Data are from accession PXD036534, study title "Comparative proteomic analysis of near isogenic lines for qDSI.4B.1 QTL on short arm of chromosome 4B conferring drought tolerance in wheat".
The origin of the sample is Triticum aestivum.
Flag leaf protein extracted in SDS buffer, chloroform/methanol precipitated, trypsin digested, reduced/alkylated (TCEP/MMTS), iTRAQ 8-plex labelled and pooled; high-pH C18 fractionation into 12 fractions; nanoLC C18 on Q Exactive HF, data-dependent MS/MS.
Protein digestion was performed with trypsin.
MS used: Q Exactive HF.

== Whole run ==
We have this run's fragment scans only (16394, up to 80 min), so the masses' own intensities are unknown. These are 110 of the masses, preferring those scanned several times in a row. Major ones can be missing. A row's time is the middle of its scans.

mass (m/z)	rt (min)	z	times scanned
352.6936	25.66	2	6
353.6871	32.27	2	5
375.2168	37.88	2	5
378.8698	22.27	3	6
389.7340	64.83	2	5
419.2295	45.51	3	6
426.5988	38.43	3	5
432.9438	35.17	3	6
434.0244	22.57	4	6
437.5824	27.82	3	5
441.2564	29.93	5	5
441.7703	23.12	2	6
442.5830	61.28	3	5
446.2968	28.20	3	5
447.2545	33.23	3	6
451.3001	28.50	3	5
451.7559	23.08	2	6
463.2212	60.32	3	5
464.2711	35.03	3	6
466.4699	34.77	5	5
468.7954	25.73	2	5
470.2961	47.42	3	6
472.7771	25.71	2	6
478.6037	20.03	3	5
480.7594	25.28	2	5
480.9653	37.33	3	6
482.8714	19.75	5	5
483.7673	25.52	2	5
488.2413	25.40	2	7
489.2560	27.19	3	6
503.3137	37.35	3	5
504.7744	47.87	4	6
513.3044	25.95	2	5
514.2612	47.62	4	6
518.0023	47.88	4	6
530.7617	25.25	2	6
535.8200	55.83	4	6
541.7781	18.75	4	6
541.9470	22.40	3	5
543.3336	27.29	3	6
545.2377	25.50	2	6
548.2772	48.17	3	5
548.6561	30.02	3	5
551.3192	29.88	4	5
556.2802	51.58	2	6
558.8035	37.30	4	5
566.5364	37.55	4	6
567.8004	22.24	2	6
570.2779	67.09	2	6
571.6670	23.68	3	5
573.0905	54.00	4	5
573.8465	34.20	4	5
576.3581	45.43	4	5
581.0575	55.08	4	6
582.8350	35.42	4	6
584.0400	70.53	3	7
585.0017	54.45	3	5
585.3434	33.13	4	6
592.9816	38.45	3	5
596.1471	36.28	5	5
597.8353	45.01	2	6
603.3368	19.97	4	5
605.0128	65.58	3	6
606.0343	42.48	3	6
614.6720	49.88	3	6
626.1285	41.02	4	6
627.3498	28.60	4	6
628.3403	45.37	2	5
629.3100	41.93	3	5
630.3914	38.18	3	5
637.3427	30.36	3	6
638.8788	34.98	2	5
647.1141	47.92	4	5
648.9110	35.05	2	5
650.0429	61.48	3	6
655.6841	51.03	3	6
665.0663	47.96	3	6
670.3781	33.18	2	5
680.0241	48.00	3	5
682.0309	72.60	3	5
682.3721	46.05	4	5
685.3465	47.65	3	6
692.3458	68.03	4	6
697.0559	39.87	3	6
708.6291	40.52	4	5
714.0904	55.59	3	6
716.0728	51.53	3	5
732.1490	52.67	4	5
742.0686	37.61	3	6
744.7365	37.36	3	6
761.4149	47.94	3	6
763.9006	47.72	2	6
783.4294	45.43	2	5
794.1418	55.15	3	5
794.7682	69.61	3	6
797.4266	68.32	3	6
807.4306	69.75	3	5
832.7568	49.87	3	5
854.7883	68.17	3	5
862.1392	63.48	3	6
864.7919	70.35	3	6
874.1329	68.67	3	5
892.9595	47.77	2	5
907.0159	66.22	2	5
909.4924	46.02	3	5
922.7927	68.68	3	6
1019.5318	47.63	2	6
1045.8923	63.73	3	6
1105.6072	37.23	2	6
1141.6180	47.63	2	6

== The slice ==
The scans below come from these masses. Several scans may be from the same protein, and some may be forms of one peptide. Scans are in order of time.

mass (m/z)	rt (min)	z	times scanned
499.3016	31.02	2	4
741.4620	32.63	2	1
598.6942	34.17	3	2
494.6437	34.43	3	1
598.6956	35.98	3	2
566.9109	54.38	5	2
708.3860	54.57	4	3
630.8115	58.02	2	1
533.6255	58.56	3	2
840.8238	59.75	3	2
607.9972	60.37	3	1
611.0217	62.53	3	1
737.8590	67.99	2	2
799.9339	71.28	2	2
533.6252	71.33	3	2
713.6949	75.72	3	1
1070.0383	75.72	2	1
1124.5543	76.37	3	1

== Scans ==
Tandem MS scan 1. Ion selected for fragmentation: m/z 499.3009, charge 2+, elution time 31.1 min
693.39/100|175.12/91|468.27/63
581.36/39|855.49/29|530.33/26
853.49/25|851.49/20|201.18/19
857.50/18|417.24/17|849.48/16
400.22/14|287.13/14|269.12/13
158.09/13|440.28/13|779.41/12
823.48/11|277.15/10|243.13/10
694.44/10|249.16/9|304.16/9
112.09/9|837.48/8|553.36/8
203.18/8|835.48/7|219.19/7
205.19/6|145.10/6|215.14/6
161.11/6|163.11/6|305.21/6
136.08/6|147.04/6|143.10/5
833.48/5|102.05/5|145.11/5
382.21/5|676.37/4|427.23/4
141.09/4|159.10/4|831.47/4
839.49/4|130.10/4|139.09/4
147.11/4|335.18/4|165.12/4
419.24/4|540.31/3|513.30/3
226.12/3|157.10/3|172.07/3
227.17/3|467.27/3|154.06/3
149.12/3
Matched peaks: none
Shortlist: not identified

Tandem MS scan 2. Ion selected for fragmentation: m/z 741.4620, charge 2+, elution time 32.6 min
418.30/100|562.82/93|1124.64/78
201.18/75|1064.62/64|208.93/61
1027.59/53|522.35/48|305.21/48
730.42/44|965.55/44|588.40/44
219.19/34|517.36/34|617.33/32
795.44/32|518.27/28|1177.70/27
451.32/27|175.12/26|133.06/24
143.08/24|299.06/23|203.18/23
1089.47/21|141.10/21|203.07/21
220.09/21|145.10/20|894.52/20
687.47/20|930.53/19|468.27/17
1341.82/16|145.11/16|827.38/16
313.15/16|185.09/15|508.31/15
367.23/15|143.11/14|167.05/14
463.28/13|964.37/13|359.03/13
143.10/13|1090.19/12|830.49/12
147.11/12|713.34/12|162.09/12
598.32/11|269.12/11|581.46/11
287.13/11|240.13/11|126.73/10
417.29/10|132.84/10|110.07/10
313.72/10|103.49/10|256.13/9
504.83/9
Matched peaks: 451.32 y1 +K[iTRAQ8plex]; 522.35 y2 +A; 795.44 y5 +GTD; 894.52 y6 +V; 965.55 y7 +A; 1064.62 y8 +V; 418.30 b1 +[iTRAQ8plex]-I; 517.36 b2 +V; 588.40 b3 +A; 687.47 b4 +V; 305.21 cleaved tag
Shortlist:
#1 [iTRAQ8plex]-IVAVGTDAK[iTRAQ8plex]	very strong

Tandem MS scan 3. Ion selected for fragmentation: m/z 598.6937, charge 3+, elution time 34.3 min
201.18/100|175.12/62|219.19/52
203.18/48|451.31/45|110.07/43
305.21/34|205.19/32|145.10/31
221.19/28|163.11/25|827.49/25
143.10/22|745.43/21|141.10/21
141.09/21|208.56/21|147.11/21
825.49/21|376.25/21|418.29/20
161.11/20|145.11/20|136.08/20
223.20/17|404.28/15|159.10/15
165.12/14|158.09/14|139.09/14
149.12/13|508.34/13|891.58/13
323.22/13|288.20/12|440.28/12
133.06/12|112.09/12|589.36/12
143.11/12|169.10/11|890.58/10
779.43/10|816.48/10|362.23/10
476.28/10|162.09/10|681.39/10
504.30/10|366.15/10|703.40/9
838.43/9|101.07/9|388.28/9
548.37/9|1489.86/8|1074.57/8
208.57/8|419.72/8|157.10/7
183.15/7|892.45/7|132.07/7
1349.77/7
Matched peaks: 451.31 y1 +K[iTRAQ8plex]; 362.23 b1 +[iTRAQ8plex]-G; 476.28 b2 +N; 589.36 b3 +I; 703.40 b4 +N; 816.48 b5 +I; 1074.57 b7 +EE; 112.09 R-NH3 immonium; 305.21 cleaved tag
Shortlist:
#1 [iTRAQ8plex]-GNINIEELRK[iTRAQ8plex]	strong

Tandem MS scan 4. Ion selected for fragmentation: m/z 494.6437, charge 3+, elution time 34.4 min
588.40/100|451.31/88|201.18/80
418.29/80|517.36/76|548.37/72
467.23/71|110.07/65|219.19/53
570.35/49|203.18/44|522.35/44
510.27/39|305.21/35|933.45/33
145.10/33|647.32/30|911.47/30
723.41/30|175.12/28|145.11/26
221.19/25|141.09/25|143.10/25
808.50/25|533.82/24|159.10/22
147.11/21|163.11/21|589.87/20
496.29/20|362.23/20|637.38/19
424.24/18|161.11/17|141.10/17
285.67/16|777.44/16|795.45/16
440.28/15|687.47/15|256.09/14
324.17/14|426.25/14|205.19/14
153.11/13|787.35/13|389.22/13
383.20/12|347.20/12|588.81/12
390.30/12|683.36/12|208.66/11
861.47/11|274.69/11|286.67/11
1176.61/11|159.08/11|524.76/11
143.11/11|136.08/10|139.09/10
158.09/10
The same neutral mass as scan 2, in a different charge state, but 2 min later. Shared peaks include that scan's b1, b2, b3, b4, y1, y2 and y5.
Matched peaks: 451.31 y1 +K[iTRAQ8plex]; 522.35 y2 +A; 637.38 y3 +D; 795.45 y5 +GT; 418.29 b1 +[iTRAQ8plex]-I; 517.36 b2 +V; 588.40 b3 +A; 687.47 b4 +V; 777.44 y5-H2O; 389.22 y5-H2O++; 390.30 a1; 305.21 cleaved tag
Shortlist:
#1 [iTRAQ8plex]-IVAVGTDAK[iTRAQ8plex]	very strong

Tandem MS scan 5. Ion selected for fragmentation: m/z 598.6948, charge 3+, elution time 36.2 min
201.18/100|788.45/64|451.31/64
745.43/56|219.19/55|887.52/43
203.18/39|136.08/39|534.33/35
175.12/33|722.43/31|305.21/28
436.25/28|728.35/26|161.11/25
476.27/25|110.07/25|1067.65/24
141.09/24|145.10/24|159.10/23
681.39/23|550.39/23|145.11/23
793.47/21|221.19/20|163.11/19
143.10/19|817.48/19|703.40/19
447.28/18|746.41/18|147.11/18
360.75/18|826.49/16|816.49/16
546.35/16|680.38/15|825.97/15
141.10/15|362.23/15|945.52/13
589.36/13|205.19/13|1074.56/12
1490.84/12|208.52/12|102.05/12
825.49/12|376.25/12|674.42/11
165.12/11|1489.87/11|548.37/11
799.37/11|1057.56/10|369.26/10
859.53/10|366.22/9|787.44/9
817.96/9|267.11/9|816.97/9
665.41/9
Same precursor as scan 3, but 2 min later. Shared peaks include that scan's b1, b2, b3, b4, b5, b7 and y1.
Matched peaks: 451.31 y1 +K[iTRAQ8plex]; 360.75 y3++ +LR; 362.23 b1 +[iTRAQ8plex]-G; 476.27 b2 +N; 589.36 b3 +I; 703.40 b4 +N; 816.49 b5 +I; 945.52 b6 +E; 1074.56 b7 +E; 102.05 E immonium; 305.21 cleaved tag
Shortlist:
#1 [iTRAQ8plex]-GNINIEELRK[iTRAQ8plex]	strong

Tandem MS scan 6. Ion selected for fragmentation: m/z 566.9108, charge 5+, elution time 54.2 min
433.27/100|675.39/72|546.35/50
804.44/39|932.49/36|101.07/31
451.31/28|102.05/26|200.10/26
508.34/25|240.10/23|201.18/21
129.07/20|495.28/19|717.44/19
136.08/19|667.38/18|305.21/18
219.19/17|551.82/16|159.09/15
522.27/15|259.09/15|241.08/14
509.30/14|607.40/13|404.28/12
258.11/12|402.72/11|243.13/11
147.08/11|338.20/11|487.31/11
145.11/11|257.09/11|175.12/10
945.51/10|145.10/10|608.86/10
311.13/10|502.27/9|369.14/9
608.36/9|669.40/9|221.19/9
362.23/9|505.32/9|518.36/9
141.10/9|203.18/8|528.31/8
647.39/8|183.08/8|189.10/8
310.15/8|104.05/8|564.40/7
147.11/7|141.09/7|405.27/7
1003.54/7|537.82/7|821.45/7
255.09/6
Matched peaks: 175.12 y1 +R; 522.27 y4 +PYS; 528.31 y6++ +TK[iTRAQ8plex]; 362.23 b1 +[iTRAQ8plex]-G; 433.27 b2 +A; 667.38 b4 +PH; 495.28 b7++ +PPQ; 551.82 b8++ +L; 608.36 b9++ +L; 405.27 a2; 101.07 Q immonium; 104.05 M immonium; 136.08 Y immonium; 159.09 W immonium; 305.21 cleaved tag; 608.86 b9++ isotope
Shortlist:
#1 [iTRAQ8plex]-GAPHPPQLLMGDAWTK[iTRAQ8plex]PYSR	strong

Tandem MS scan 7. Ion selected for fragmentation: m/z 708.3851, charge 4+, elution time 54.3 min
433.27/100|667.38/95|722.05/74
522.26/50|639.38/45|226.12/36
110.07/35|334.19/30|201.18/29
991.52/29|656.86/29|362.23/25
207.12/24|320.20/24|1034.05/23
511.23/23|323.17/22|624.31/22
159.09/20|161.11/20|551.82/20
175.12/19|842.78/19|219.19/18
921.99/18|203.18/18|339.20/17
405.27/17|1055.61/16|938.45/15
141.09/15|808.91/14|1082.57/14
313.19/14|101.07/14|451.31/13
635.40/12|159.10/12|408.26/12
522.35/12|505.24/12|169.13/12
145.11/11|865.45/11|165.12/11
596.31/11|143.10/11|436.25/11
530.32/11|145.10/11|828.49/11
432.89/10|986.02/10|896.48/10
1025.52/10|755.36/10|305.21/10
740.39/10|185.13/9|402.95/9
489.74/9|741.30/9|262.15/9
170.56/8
The same neutral mass as scan 6, in a different charge state and at about the same time. The peaks in common include scan 6's b1, b2, b4, b8++, y1 and y4.
Matched peaks: 175.12 y1 +R; 262.15 y2 +S; 522.26 y4 +PY; 1055.61 y6 +TK[iTRAQ8plex]; 656.86 y8++ +AW; 1034.05 y15++; 1082.57 y16++ +P; 722.05 y16+++; 362.23 b1 +[iTRAQ8plex]-G; 433.27 b2 +A; 530.32 b3 +P; 667.38 b4 +H; 334.19 b4++; 551.82 b8++; 505.24 y4-NH3; 405.27 a2; 639.38 a4; 226.12 internal PQ; 323.17 internal PPQ; 339.20 internal PQL; 436.25 internal PPQL; 101.07 Q immonium; 110.07 H immonium; 159.09 W immonium; 305.21 cleaved tag
Shortlist:
#1 [iTRAQ8plex]-GAPHPPQLLMGDAWTK[iTRAQ8plex]PYSR	very strong

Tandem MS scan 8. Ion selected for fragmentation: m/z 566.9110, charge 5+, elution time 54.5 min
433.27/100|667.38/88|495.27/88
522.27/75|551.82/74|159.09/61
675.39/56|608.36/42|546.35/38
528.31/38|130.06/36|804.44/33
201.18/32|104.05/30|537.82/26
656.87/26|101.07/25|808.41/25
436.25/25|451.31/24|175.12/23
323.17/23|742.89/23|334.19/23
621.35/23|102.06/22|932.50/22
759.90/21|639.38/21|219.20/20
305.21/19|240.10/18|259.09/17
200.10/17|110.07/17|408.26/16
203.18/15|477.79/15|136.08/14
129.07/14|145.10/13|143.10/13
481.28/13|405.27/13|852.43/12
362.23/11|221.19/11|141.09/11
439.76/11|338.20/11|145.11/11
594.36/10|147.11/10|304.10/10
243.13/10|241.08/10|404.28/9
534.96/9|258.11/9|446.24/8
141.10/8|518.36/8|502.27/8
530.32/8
Same precursor as scan 6 and at about the same time. The peaks in common include that scan's b2, b4, b7++, b8++, b9++, y1, y4 and y6++.
Matched peaks: 175.12 y1 +R; 522.27 y4 +PYS; 477.79 y5++ +K[iTRAQ8plex]; 528.31 y6++ +T; 621.35 y7++ +W; 656.87 y8++ +A; 742.89 y10++ +GD; 808.41 y11++ +M; 362.23 b1 +[iTRAQ8plex]-G; 433.27 b2 +A; 530.32 b3 +P; 667.38 b4 +H; 334.19 b4++; 495.27 b7++ +PPQ; 551.82 b8++ +L; 608.36 b9++ +L; 759.90 b12++ +MGD; 405.27 a2; 639.38 a4; 304.10 internal MGD; 323.17 internal PPQ; 436.25 internal PPQL; 101.07 Q immonium; 104.05 M immonium; 110.07 H immonium; 136.08 Y immonium; 159.09 W immonium; 305.21 cleaved tag
Shortlist:
#1 [iTRAQ8plex]-GAPHPPQLLMGDAWTK[iTRAQ8plex]PYSR	very strong

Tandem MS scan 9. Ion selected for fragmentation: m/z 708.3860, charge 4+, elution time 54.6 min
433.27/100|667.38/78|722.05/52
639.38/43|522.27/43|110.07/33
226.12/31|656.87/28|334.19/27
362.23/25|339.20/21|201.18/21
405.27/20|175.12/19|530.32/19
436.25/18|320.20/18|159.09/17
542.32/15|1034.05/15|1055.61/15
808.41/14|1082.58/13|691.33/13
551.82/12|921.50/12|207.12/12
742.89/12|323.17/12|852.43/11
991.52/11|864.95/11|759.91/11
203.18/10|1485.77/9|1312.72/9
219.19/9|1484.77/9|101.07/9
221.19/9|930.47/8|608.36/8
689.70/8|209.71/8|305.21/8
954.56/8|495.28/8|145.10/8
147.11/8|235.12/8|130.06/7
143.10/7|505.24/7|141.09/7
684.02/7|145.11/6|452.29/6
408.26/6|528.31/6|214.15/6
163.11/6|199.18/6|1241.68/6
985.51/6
Same neutral mass as scan 6, at another charge and at about the same time. The peaks in common include that scan's b2, b4, b7++, b8++, b9++, y1, y4 and y6++.
Matched peaks: 175.12 y1 +R; 522.27 y4 +PYS; 954.56 y5 +K[iTRAQ8plex]; 1055.61 y6 +T; 528.31 y6++; 1241.68 y7 +W; 1312.72 y8 +A; 656.87 y8++; 1484.77 y10 +GD; 742.89 y10++; 808.41 y11++ +M; 864.95 y12++ +L; 921.50 y13++ +L; 985.51 y14++ +Q; 1034.05 y15++ +P; 689.70 y15+++; 1082.58 y16++ +P; 722.05 y16+++; 362.23 b1 +[iTRAQ8plex]-G; 433.27 b2 +A; 530.32 b3 +P; 667.38 b4 +H; 334.19 b4++; 495.28 b7++ +PPQ; 551.82 b8++ +L; 608.36 b9++ +L; 759.91 b12++ +MGD; 505.24 y4-NH3; 930.47 b15-NH3++; 405.27 a2; 639.38 a4; 207.12 internal PH-CO; 226.12 internal PQ; 235.12 internal PH; 323.17 internal PPQ; 339.20 internal PQL; 436.25 internal PPQL; 452.29 internal PQLL; 101.07 Q immonium; 110.07 H immonium; 159.09 W immonium; 1485.77 y10 isotope
Shortlist:
#1 [iTRAQ8plex]-GAPHPPQLLMGDAWTK[iTRAQ8plex]PYSR	very strong

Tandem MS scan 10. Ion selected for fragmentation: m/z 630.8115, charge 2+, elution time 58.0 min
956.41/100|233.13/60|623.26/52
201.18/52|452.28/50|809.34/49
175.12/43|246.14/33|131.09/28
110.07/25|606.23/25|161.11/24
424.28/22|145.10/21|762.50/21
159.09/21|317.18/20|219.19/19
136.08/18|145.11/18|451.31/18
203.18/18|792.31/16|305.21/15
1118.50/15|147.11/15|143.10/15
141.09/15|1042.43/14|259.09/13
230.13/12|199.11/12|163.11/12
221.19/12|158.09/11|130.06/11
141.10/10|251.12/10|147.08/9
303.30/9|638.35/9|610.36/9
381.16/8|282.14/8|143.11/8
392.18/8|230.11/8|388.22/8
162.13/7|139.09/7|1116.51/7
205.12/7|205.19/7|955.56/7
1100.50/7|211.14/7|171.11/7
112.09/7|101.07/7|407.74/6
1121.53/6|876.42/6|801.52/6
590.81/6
Matched peaks: none
Shortlist: unidentified

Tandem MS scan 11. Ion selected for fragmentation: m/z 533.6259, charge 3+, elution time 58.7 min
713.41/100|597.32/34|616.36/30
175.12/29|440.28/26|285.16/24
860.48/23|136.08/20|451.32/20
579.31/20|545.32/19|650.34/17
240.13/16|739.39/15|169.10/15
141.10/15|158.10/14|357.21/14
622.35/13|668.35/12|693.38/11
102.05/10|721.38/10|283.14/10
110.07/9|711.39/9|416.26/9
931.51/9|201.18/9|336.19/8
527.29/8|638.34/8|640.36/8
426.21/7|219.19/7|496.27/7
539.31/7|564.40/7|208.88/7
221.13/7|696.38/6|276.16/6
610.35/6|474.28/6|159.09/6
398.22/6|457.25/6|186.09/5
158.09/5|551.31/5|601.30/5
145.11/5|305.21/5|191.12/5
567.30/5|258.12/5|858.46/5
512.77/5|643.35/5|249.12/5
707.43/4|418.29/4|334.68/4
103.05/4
Matched peaks: 175.12 y1 +R; 474.28 y3 +WL; 545.32 y4 +A; 616.36 y5 +A; 713.41 y6 +P; 357.21 y6++; 860.48 y7 +F; 931.51 y8 +A; 597.32 b2 +[iTRAQ8plex]-EY; 668.35 b3 +A; 739.39 b4 +A; 158.09 y1-NH3; 457.25 y3-NH3; 696.38 y6-NH3; 579.31 b2-H2O; 650.34 b3-H2O; 721.38 b4-H2O; 640.36 a3; 711.39 a4; 141.10 internal PA-CO; 169.10 internal PA; 240.13 internal PAA; 258.12 internal AW; 426.21 internal PAAW; 102.05 E immonium; 136.08 Y immonium; 159.09 W immonium; 305.21 cleaved tag
Shortlist:
#1 [iTRAQ8plex]-EYAAFPAAWLR	very strong

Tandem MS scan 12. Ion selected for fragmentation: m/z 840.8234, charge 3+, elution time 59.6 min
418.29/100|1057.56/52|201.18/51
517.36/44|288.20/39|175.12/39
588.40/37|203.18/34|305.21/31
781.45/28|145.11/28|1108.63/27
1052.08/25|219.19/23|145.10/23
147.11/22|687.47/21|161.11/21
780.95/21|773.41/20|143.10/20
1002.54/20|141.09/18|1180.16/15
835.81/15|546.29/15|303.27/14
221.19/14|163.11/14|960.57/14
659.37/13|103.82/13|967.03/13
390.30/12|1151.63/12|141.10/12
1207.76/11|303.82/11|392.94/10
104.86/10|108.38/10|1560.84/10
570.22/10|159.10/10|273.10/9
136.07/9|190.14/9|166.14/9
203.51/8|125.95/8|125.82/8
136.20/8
Relative to scan 2, the neutral mass is about 1038.54 Da heavier. The peaks in common include scan 2's b1, b2, b3 and b4.
Matched peaks: 175.12 y1 +R; 288.20 y2 +L; 546.29 y4 +EE; 659.37 y5 +I; 773.41 y6 +N; 1057.56 y9 +GNI; 780.95 y11++ +AK[iTRAQ8plex]; 967.03 y15++; 1002.54 y16++ +A; 1052.08 y17++ +V; 418.29 b1 +[iTRAQ8plex]-I; 517.36 b2 +V; 588.40 b3 +A; 687.47 b4 +V; 960.57 b7 +GTD; 1108.63 b16-NH3++; 390.30 a1; 305.21 cleaved tag; 781.45 y11++ isotope
Shortlist:
#1 [iTRAQ8plex]-IVAVGTDAK[iTRAQ8plex]GNINIEELR	very strong

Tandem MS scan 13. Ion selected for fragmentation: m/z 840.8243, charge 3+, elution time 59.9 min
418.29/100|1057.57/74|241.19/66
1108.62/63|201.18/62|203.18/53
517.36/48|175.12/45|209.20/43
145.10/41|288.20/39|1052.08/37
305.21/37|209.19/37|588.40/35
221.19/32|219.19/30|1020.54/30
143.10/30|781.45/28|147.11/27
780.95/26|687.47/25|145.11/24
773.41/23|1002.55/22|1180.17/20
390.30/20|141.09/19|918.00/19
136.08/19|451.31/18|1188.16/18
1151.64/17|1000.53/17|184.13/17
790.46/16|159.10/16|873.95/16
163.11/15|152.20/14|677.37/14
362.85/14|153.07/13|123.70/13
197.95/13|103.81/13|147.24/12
The same precursor as scan 12 and at about the same time. Recurring here: scan 12's b4, y1, y2, y6, y9, y11++, y16++ and y17++.
Matched peaks: 175.12 y1 +R; 288.20 y2 +L; 773.41 y6; 1000.53 y8 +NI; 1057.57 y9 +G; 780.95 y11++ +AK[iTRAQ8plex]; 1002.55 y16++; 1052.08 y17++ +V; 418.29 b1 +[iTRAQ8plex]-I; 517.36 b2 +V; 588.40 b3 +A; 687.47 b4 +V; 1108.62 b16-NH3++; 390.30 a1; 305.21 cleaved tag; 781.45 y11++ isotope
Shortlist:
#1 [iTRAQ8plex]-IVAVGTDAK[iTRAQ8plex]GNINIEELR	very strong

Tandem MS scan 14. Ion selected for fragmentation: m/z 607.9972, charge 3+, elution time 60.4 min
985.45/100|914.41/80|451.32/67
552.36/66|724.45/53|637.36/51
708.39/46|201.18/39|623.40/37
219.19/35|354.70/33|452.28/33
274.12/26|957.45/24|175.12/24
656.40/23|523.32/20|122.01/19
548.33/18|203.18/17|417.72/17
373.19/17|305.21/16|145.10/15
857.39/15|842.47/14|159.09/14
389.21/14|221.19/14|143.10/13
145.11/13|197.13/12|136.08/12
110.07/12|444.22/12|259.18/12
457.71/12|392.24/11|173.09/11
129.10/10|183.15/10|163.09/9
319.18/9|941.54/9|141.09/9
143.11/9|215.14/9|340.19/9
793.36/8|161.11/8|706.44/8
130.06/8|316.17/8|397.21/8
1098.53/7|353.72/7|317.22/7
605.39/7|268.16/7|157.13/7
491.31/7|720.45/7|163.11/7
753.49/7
Matched peaks: 451.32 y1 +K[iTRAQ8plex]; 552.36 y2 +T; 623.40 y3 +A; 724.45 y4 +T; 452.28 b1 +[iTRAQ8plex]-F; 523.32 b2 +A; 637.36 b3 +N; 708.39 b4 +A; 857.39 b5 +C[Methylthio]; 914.41 b6 +G; 985.45 b7 +A; 1098.53 b8 +I; 605.39 y3-H2O; 706.44 y4-H2O; 353.72 y4-H2O++; 957.45 a7; 173.09 internal TA; 197.13 internal IT-H2O; 215.14 internal IT
Shortlist:
#1 [iTRAQ8plex]-FANAC[Methylthio]GAITATK[iTRAQ8plex]	very strong

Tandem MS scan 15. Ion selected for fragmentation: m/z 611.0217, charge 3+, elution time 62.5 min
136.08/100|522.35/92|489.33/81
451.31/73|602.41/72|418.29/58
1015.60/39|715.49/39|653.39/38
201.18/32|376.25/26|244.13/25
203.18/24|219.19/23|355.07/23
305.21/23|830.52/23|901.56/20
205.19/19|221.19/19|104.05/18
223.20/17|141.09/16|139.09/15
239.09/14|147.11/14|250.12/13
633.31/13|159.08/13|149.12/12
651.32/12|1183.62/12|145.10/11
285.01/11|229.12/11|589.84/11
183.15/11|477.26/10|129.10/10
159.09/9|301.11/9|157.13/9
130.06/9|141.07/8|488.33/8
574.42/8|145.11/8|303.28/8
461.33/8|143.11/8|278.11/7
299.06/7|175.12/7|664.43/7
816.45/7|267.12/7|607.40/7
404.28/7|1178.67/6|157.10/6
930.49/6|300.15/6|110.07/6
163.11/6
Matched peaks: 451.31 y1 +K[iTRAQ8plex]; 522.35 y2 +A; 653.39 y3 +M; 816.45 y4 +Y; 930.49 y5 +N; 418.29 b1 +[iTRAQ8plex]-I; 489.33 b2 +A; 602.41 b3 +I; 715.49 b4 +L; 830.52 b5 +N[Deamidated]; 901.56 b6 +A; 1015.60 b7 +N; 1178.67 b8 +Y; 461.33 a2; 574.42 a3; 229.12 internal LN[Deamidated]; 250.12 internal NY-CO; 278.11 internal NY; 300.15 internal LN[Deamidated]A; 301.11 internal N[Deamidated]AN; 104.05 M immonium; 136.08 Y immonium
Shortlist:
#1 [iTRAQ8plex]-IAILN[Deamidated]ANYMAK[iTRAQ8plex]	very strong

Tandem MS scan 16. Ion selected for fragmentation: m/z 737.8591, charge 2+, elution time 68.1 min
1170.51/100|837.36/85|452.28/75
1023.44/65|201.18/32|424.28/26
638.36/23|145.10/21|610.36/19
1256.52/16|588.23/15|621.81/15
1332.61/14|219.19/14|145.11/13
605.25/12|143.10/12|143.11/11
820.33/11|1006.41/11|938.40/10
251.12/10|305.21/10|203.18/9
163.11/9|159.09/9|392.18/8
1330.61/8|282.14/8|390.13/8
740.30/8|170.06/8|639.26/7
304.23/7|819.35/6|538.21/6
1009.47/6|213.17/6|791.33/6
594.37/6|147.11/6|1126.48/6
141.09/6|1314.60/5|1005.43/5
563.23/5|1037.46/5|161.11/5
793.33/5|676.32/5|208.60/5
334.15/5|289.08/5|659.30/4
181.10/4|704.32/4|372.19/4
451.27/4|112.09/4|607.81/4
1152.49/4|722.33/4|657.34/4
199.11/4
Matched peaks: 538.21 y4; 639.26 y5 +T; 740.30 y6 +T; 837.36 y7 +P; 1023.44 y8 +W; 452.28 b1 +[iTRAQ8plex]-F; 638.36 b2 +W; 621.81 b7++; 372.19 y3-NH3; 819.35 y7-H2O; 820.33 y7-NH3; 1005.43 y8-H2O; 1006.41 y8-NH3; 424.28 a1; 610.36 a2; 181.10 internal PT-H2O; 199.11 internal PT; 605.25 internal PTTC[Methylthio]R; 704.32 internal PTTC[Methylthio]RV; 112.09 R-NH3 immonium; 159.09 W immonium; 305.21 cleaved tag
Shortlist:
#1 [iTRAQ8plex]-FWPTTC[Methylthio]RVD	very strong

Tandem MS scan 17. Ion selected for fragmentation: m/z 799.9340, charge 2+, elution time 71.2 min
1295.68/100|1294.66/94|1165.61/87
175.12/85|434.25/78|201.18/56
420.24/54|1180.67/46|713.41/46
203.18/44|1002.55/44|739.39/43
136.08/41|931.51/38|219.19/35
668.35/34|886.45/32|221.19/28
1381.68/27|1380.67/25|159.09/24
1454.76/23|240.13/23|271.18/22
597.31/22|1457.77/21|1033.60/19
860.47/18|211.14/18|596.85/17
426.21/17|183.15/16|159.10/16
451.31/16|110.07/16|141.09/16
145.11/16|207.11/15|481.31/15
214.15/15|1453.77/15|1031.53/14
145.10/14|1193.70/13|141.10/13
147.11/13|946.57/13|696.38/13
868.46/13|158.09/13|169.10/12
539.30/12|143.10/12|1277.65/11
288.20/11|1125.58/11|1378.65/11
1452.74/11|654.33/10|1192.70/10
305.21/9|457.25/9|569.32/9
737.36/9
Same neutral mass as scan 11, in a different charge state, but 12 min later. Recurring here: scan 11's b2, b3, b4, y1, y6, y7 and y8.
Matched peaks: 175.12 y1 +R; 288.20 y2 +L; 713.41 y6; 860.47 y7 +F; 931.51 y8 +A; 1002.55 y9 +A; 1165.61 y10 +Y; 434.25 b1 +[iTRAQ8plex]-E; 597.31 b2 +Y; 668.35 b3 +A; 739.39 b4 +A; 886.45 b5 +F; 1125.58 b8 +PAA; 158.09 y1-NH3; 271.18 y2-NH3; 457.25 y3-NH3; 696.38 y6-NH3; 569.32 a2; 141.10 internal PA-CO; 169.10 internal PA; 240.13 internal PAA; 426.21 internal PAAW; 136.08 Y immonium; 159.09 W immonium
Shortlist:
#1 [iTRAQ8plex]-EYAAFPAAWLR	very strong

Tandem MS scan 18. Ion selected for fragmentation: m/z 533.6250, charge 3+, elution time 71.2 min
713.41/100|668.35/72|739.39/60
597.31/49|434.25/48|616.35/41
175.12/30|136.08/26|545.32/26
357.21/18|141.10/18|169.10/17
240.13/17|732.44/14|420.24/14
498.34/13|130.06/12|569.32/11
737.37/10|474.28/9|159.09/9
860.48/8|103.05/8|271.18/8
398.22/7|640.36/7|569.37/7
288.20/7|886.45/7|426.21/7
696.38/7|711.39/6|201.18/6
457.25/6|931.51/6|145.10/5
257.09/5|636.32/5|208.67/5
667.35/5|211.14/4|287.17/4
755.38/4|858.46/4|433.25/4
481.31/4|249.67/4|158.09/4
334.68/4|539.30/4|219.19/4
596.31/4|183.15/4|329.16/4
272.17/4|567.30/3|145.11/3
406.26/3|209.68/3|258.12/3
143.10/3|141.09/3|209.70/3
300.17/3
Same neutral mass as scan 17, in a different charge state and at about the same time. The peaks in common include scan 17's b3, b4, b5, y1, y2, y6, y7 and y8.
Matched peaks: 175.12 y1 +R; 288.20 y2 +L; 474.28 y3 +W; 545.32 y4 +A; 616.35 y5 +A; 713.41 y6 +P; 357.21 y6++; 860.48 y7 +F; 931.51 y8 +A; 434.25 b1 +[iTRAQ8plex]-E; 597.31 b2 +Y; 668.35 b3 +A; 739.39 b4 +A; 886.45 b5 +F; 158.09 y1-NH3; 271.18 y2-NH3; 457.25 y3-NH3; 300.17 y5-NH3++; 696.38 y6-NH3; 406.26 a1; 569.32 a2; 640.36 a3; 711.39 a4; 141.10 internal PA-CO; 169.10 internal PA; 240.13 internal PAA; 258.12 internal AW; 329.16 internal AAW; 426.21 internal PAAW; 136.08 Y immonium; 159.09 W immonium
Shortlist:
#1 [iTRAQ8plex]-EYAAFPAAWLR	very strong

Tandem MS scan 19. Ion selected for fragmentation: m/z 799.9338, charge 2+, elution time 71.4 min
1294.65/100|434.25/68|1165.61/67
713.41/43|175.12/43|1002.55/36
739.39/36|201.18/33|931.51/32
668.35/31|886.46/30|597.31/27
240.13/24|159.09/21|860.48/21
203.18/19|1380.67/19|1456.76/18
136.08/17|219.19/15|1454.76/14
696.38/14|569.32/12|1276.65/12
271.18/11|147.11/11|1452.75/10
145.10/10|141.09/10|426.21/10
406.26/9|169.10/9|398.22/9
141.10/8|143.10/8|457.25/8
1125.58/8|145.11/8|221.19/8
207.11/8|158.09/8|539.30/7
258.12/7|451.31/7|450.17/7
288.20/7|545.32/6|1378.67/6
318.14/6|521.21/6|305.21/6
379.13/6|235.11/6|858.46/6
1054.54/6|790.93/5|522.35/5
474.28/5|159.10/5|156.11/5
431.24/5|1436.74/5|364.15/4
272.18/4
Same neutral mass as scan 18, in a different charge state and at about the same time. Shared peaks include that scan's b5, y1, y2, y3, y4, y6, y7 and y8.
Matched peaks: 175.12 y1 +R; 288.20 y2 +L; 474.28 y3 +W; 545.32 y4 +A; 713.41 y6 +PA; 860.48 y7 +F; 931.51 y8 +A; 1002.55 y9 +A; 1165.61 y10 +Y; 434.25 b1 +[iTRAQ8plex]-E; 597.31 b2 +Y; 668.35 b3 +A; 739.39 b4 +A; 886.46 b5 +F; 1054.54 b7 +PA; 1125.58 b8 +A; 158.09 y1-NH3; 271.18 y2-NH3; 457.25 y3-NH3; 696.38 y6-NH3; 406.26 a1; 569.32 a2; 858.46 a5; 790.93 precursor-H2O++; 141.10 internal PA-CO; 169.10 internal PA; 207.11 internal YA-CO; 235.11 internal YA; 240.13 internal PAA; 258.12 internal AW; 426.21 internal PAAW; 539.30 internal PAAWL; 136.08 Y immonium; 159.09 W immonium; 305.21 cleaved tag
Shortlist:
#1 [iTRAQ8plex]-EYAAFPAAWLR	very strong

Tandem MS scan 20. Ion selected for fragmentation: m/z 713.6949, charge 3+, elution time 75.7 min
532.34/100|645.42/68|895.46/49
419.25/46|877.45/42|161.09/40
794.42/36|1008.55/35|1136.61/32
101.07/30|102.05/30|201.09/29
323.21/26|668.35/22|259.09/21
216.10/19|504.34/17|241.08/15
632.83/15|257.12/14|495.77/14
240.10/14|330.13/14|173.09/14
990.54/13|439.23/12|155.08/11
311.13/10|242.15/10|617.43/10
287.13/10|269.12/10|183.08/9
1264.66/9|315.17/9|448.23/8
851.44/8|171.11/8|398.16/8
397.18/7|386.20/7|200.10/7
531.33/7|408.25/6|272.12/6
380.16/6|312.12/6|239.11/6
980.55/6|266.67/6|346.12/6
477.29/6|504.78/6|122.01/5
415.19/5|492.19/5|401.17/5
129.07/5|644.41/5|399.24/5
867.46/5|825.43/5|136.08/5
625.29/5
Matched peaks: 161.09 y2 +AA; 419.25 b1 +[iTRAQ8plex]-N; 532.34 b2 +L; 645.42 b3 +I; 794.42 b4 +C[Methylthio]; 895.46 b5 +T; 1008.55 b6 +L; 1136.61 b7 +Q; 1264.66 b8 +Q; 272.12 y3-H2O; 401.17 y4-H2O; 877.45 b5-H2O; 990.54 b6-H2O; 504.34 a2; 617.43 a3; 867.46 a5; 980.55 a6; 171.11 internal VA; 173.09 internal AE-CO; 183.08 internal AE-H2O; 200.10 internal QA; 201.09 internal AE; 216.10 internal SQ; 241.08 internal EE-H2O; 242.15 internal LQ; 257.12 internal QQ; 259.09 internal EE; 269.12 internal QAS-H2O; 287.13 internal QAS; 312.12 internal AEE-H2O; 315.17 internal SQV; 330.13 internal AEE; 386.20 internal ASQV; 415.19 internal QQAS; 492.19 internal C[Methylthio]TLQ; 101.07 Q immonium; 102.05 E immonium
Shortlist:
#1 [iTRAQ8plex]-NLIC[Methylthio]TLQQASQVAEEAA	very strong

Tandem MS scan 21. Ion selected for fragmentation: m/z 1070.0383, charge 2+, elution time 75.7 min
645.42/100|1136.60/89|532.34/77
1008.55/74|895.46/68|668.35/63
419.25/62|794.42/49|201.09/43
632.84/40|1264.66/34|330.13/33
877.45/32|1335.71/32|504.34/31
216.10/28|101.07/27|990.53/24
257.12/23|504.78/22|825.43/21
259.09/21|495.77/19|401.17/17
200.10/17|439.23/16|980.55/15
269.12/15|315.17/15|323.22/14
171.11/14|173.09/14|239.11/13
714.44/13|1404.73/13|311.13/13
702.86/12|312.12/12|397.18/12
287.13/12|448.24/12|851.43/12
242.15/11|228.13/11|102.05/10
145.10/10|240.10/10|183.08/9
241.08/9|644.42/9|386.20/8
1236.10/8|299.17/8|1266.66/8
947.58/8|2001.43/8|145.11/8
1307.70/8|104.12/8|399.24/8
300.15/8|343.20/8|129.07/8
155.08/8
Same neutral mass as scan 20, in a different charge state and at about the same time. Shared peaks include scan 20's b1, b2, b3, b4, b5, b6, b7 and b8.
Matched peaks: 419.25 b1 +[iTRAQ8plex]-N; 532.34 b2 +L; 645.42 b3 +I; 794.42 b4 +C[Methylthio]; 895.46 b5 +T; 1008.55 b6 +L; 1136.60 b7 +Q; 1264.66 b8 +Q; 401.17 y4-H2O; 877.45 b5-H2O; 990.53 b6-H2O; 1404.73 b10-H2O; 504.34 a2; 980.55 a6; 171.11 internal VA; 173.09 internal AE-CO; 183.08 internal AE-H2O; 200.10 internal QA; 201.09 internal AE; 216.10 internal SQ; 228.13 internal QV; 241.08 internal EE-H2O; 242.15 internal LQ; 257.12 internal QQ; 259.09 internal EE; 269.12 internal QAS-H2O; 287.13 internal QAS; 299.17 internal QVA; 300.15 internal VAE; 312.12 internal AEE-H2O; 315.17 internal SQV; 330.13 internal AEE; 386.20 internal ASQV; 101.07 Q immonium; 102.05 E immonium
Shortlist:
#1 [iTRAQ8plex]-NLIC[Methylthio]TLQQASQVAEEAA	very strong

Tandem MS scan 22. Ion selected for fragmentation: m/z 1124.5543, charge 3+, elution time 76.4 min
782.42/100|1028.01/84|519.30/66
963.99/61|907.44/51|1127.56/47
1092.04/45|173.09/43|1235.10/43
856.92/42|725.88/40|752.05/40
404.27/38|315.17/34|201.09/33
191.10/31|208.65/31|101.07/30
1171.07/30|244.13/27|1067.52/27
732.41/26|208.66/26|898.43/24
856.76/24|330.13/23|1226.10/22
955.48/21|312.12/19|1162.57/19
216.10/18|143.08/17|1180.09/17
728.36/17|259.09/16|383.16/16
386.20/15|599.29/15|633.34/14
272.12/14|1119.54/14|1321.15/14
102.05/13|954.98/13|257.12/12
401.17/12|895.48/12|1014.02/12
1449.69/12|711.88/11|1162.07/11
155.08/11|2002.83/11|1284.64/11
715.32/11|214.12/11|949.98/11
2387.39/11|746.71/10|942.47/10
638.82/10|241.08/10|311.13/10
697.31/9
Matched peaks: 191.10 y2 +TA; 404.27 b1 +[iTRAQ8plex]-V; 519.30 b2 +D; 633.34 b3 +N; 732.41 b4 +V; 895.48 b5 +Y; 1067.52 b7 +GD; 725.88 b10++ +RNL; 782.42 b11++ +I; 856.92 b12++ +C[Methylthio]; 907.44 b13++ +T; 963.99 b14++ +L; 1028.01 b15++ +Q; 1092.04 b16++ +Q; 1127.56 b17++ +A; 1171.07 b18++ +S; 1235.10 b19++ +Q; 1284.64 b20++ +V; 173.09 y2-H2O; 244.13 y3-H2O; 315.17 y4-H2O; 386.20 y5-H2O; 715.32 y8-H2O; 898.43 b13-H2O++; 954.98 b14-H2O++; 955.48 b14-NH3++; 1162.07 b18-H2O++; 1162.57 b18-NH3++; 1226.10 b19-H2O++; 143.08 internal AA; 201.09 internal AE; 214.12 internal NV; 216.10 internal SQ; 241.08 internal EE-H2O; 257.12 internal QQ; 259.09 internal EE; 272.12 internal EAA; 312.12 internal AEE-H2O; 330.13 internal AEE; 401.17 internal AEEA; 101.07 Q immonium; 102.05 E immonium
Shortlist:
#1 [iTRAQ8plex]-VDNVYGDRNLIC[Methylthio]TLQQASQVAEEAAAATA	very strong

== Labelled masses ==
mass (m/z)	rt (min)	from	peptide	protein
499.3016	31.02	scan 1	unknown	-
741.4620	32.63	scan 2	[iTRAQ8plex]-IVAVGTDAK[iTRAQ8plex]	Glycine cleavage system P protein (A0A9R1JUM5)
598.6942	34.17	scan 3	[iTRAQ8plex]-GNINIEELRK[iTRAQ8plex]	Glycine cleavage system P protein (A0A9R1JUM5)
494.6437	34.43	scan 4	[iTRAQ8plex]-IVAVGTDAK[iTRAQ8plex]	Glycine cleavage system P protein (A0A9R1JUM5)
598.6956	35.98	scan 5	[iTRAQ8plex]-GNINIEELRK[iTRAQ8plex]	Glycine cleavage system P protein (A0A9R1JUM5)
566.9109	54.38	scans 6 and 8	[iTRAQ8plex]-GAPHPPQLLMGDAWTK[iTRAQ8plex]PYSR	Glycine cleavage system P protein (A0A9R1JUM5)
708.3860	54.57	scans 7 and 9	[iTRAQ8plex]-GAPHPPQLLMGDAWTK[iTRAQ8plex]PYSR	Glycine cleavage system P protein (A0A9R1JUM5)
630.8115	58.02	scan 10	unknown	-
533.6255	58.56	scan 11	[iTRAQ8plex]-EYAAFPAAWLR	Glycine cleavage system P protein (A0A9R1JUM5)
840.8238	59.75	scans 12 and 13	[iTRAQ8plex]-IVAVGTDAK[iTRAQ8plex]GNINIEELR	Glycine cleavage system P protein (A0A9R1JUM5)
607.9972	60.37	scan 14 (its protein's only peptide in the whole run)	[iTRAQ8plex]-FANAC[Methylthio]GAITATK[iTRAQ8plex]	fructokinase (A0A9R1FNJ6) (rests on one peptide)
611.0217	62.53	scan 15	[iTRAQ8plex]-IAILN[Deamidated]ANYMAK[iTRAQ8plex]	Glycine cleavage system P protein (A0A9R1JUM5)
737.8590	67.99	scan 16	[iTRAQ8plex]-FWPTTC[Methylthio]RVD	Glycine cleavage system P protein (A0A9R1JUM5)
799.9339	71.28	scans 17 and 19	[iTRAQ8plex]-EYAAFPAAWLR	Glycine cleavage system P protein (A0A9R1JUM5)
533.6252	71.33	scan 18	[iTRAQ8plex]-EYAAFPAAWLR	Glycine cleavage system P protein (A0A9R1JUM5)
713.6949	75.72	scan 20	[iTRAQ8plex]-NLIC[Methylthio]TLQQASQVAEEAA	Glycine cleavage system P protein (A0A9R1JUM5)
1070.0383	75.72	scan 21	[iTRAQ8plex]-NLIC[Methylthio]TLQQASQVAEEAA	Glycine cleavage system P protein (A0A9R1JUM5)
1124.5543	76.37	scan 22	[iTRAQ8plex]-VDNVYGDRNLIC[Methylthio]TLQQASQVAEEAAAATA	Glycine cleavage system P protein (A0A9R1JUM5)

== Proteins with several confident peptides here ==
- Scans 2, 3, 4, 5, 6, 7, 8, 9, 11, 12, 13, 15, 16, 17, 18, 19, 20, 21 and 22: 9 peptides of Glycine cleavage system P protein (LOC123070375, A0A9R1JUM5). These scans cover residues 677-695, 847-857, 962-992 and 996-1031 of its 1031 residues.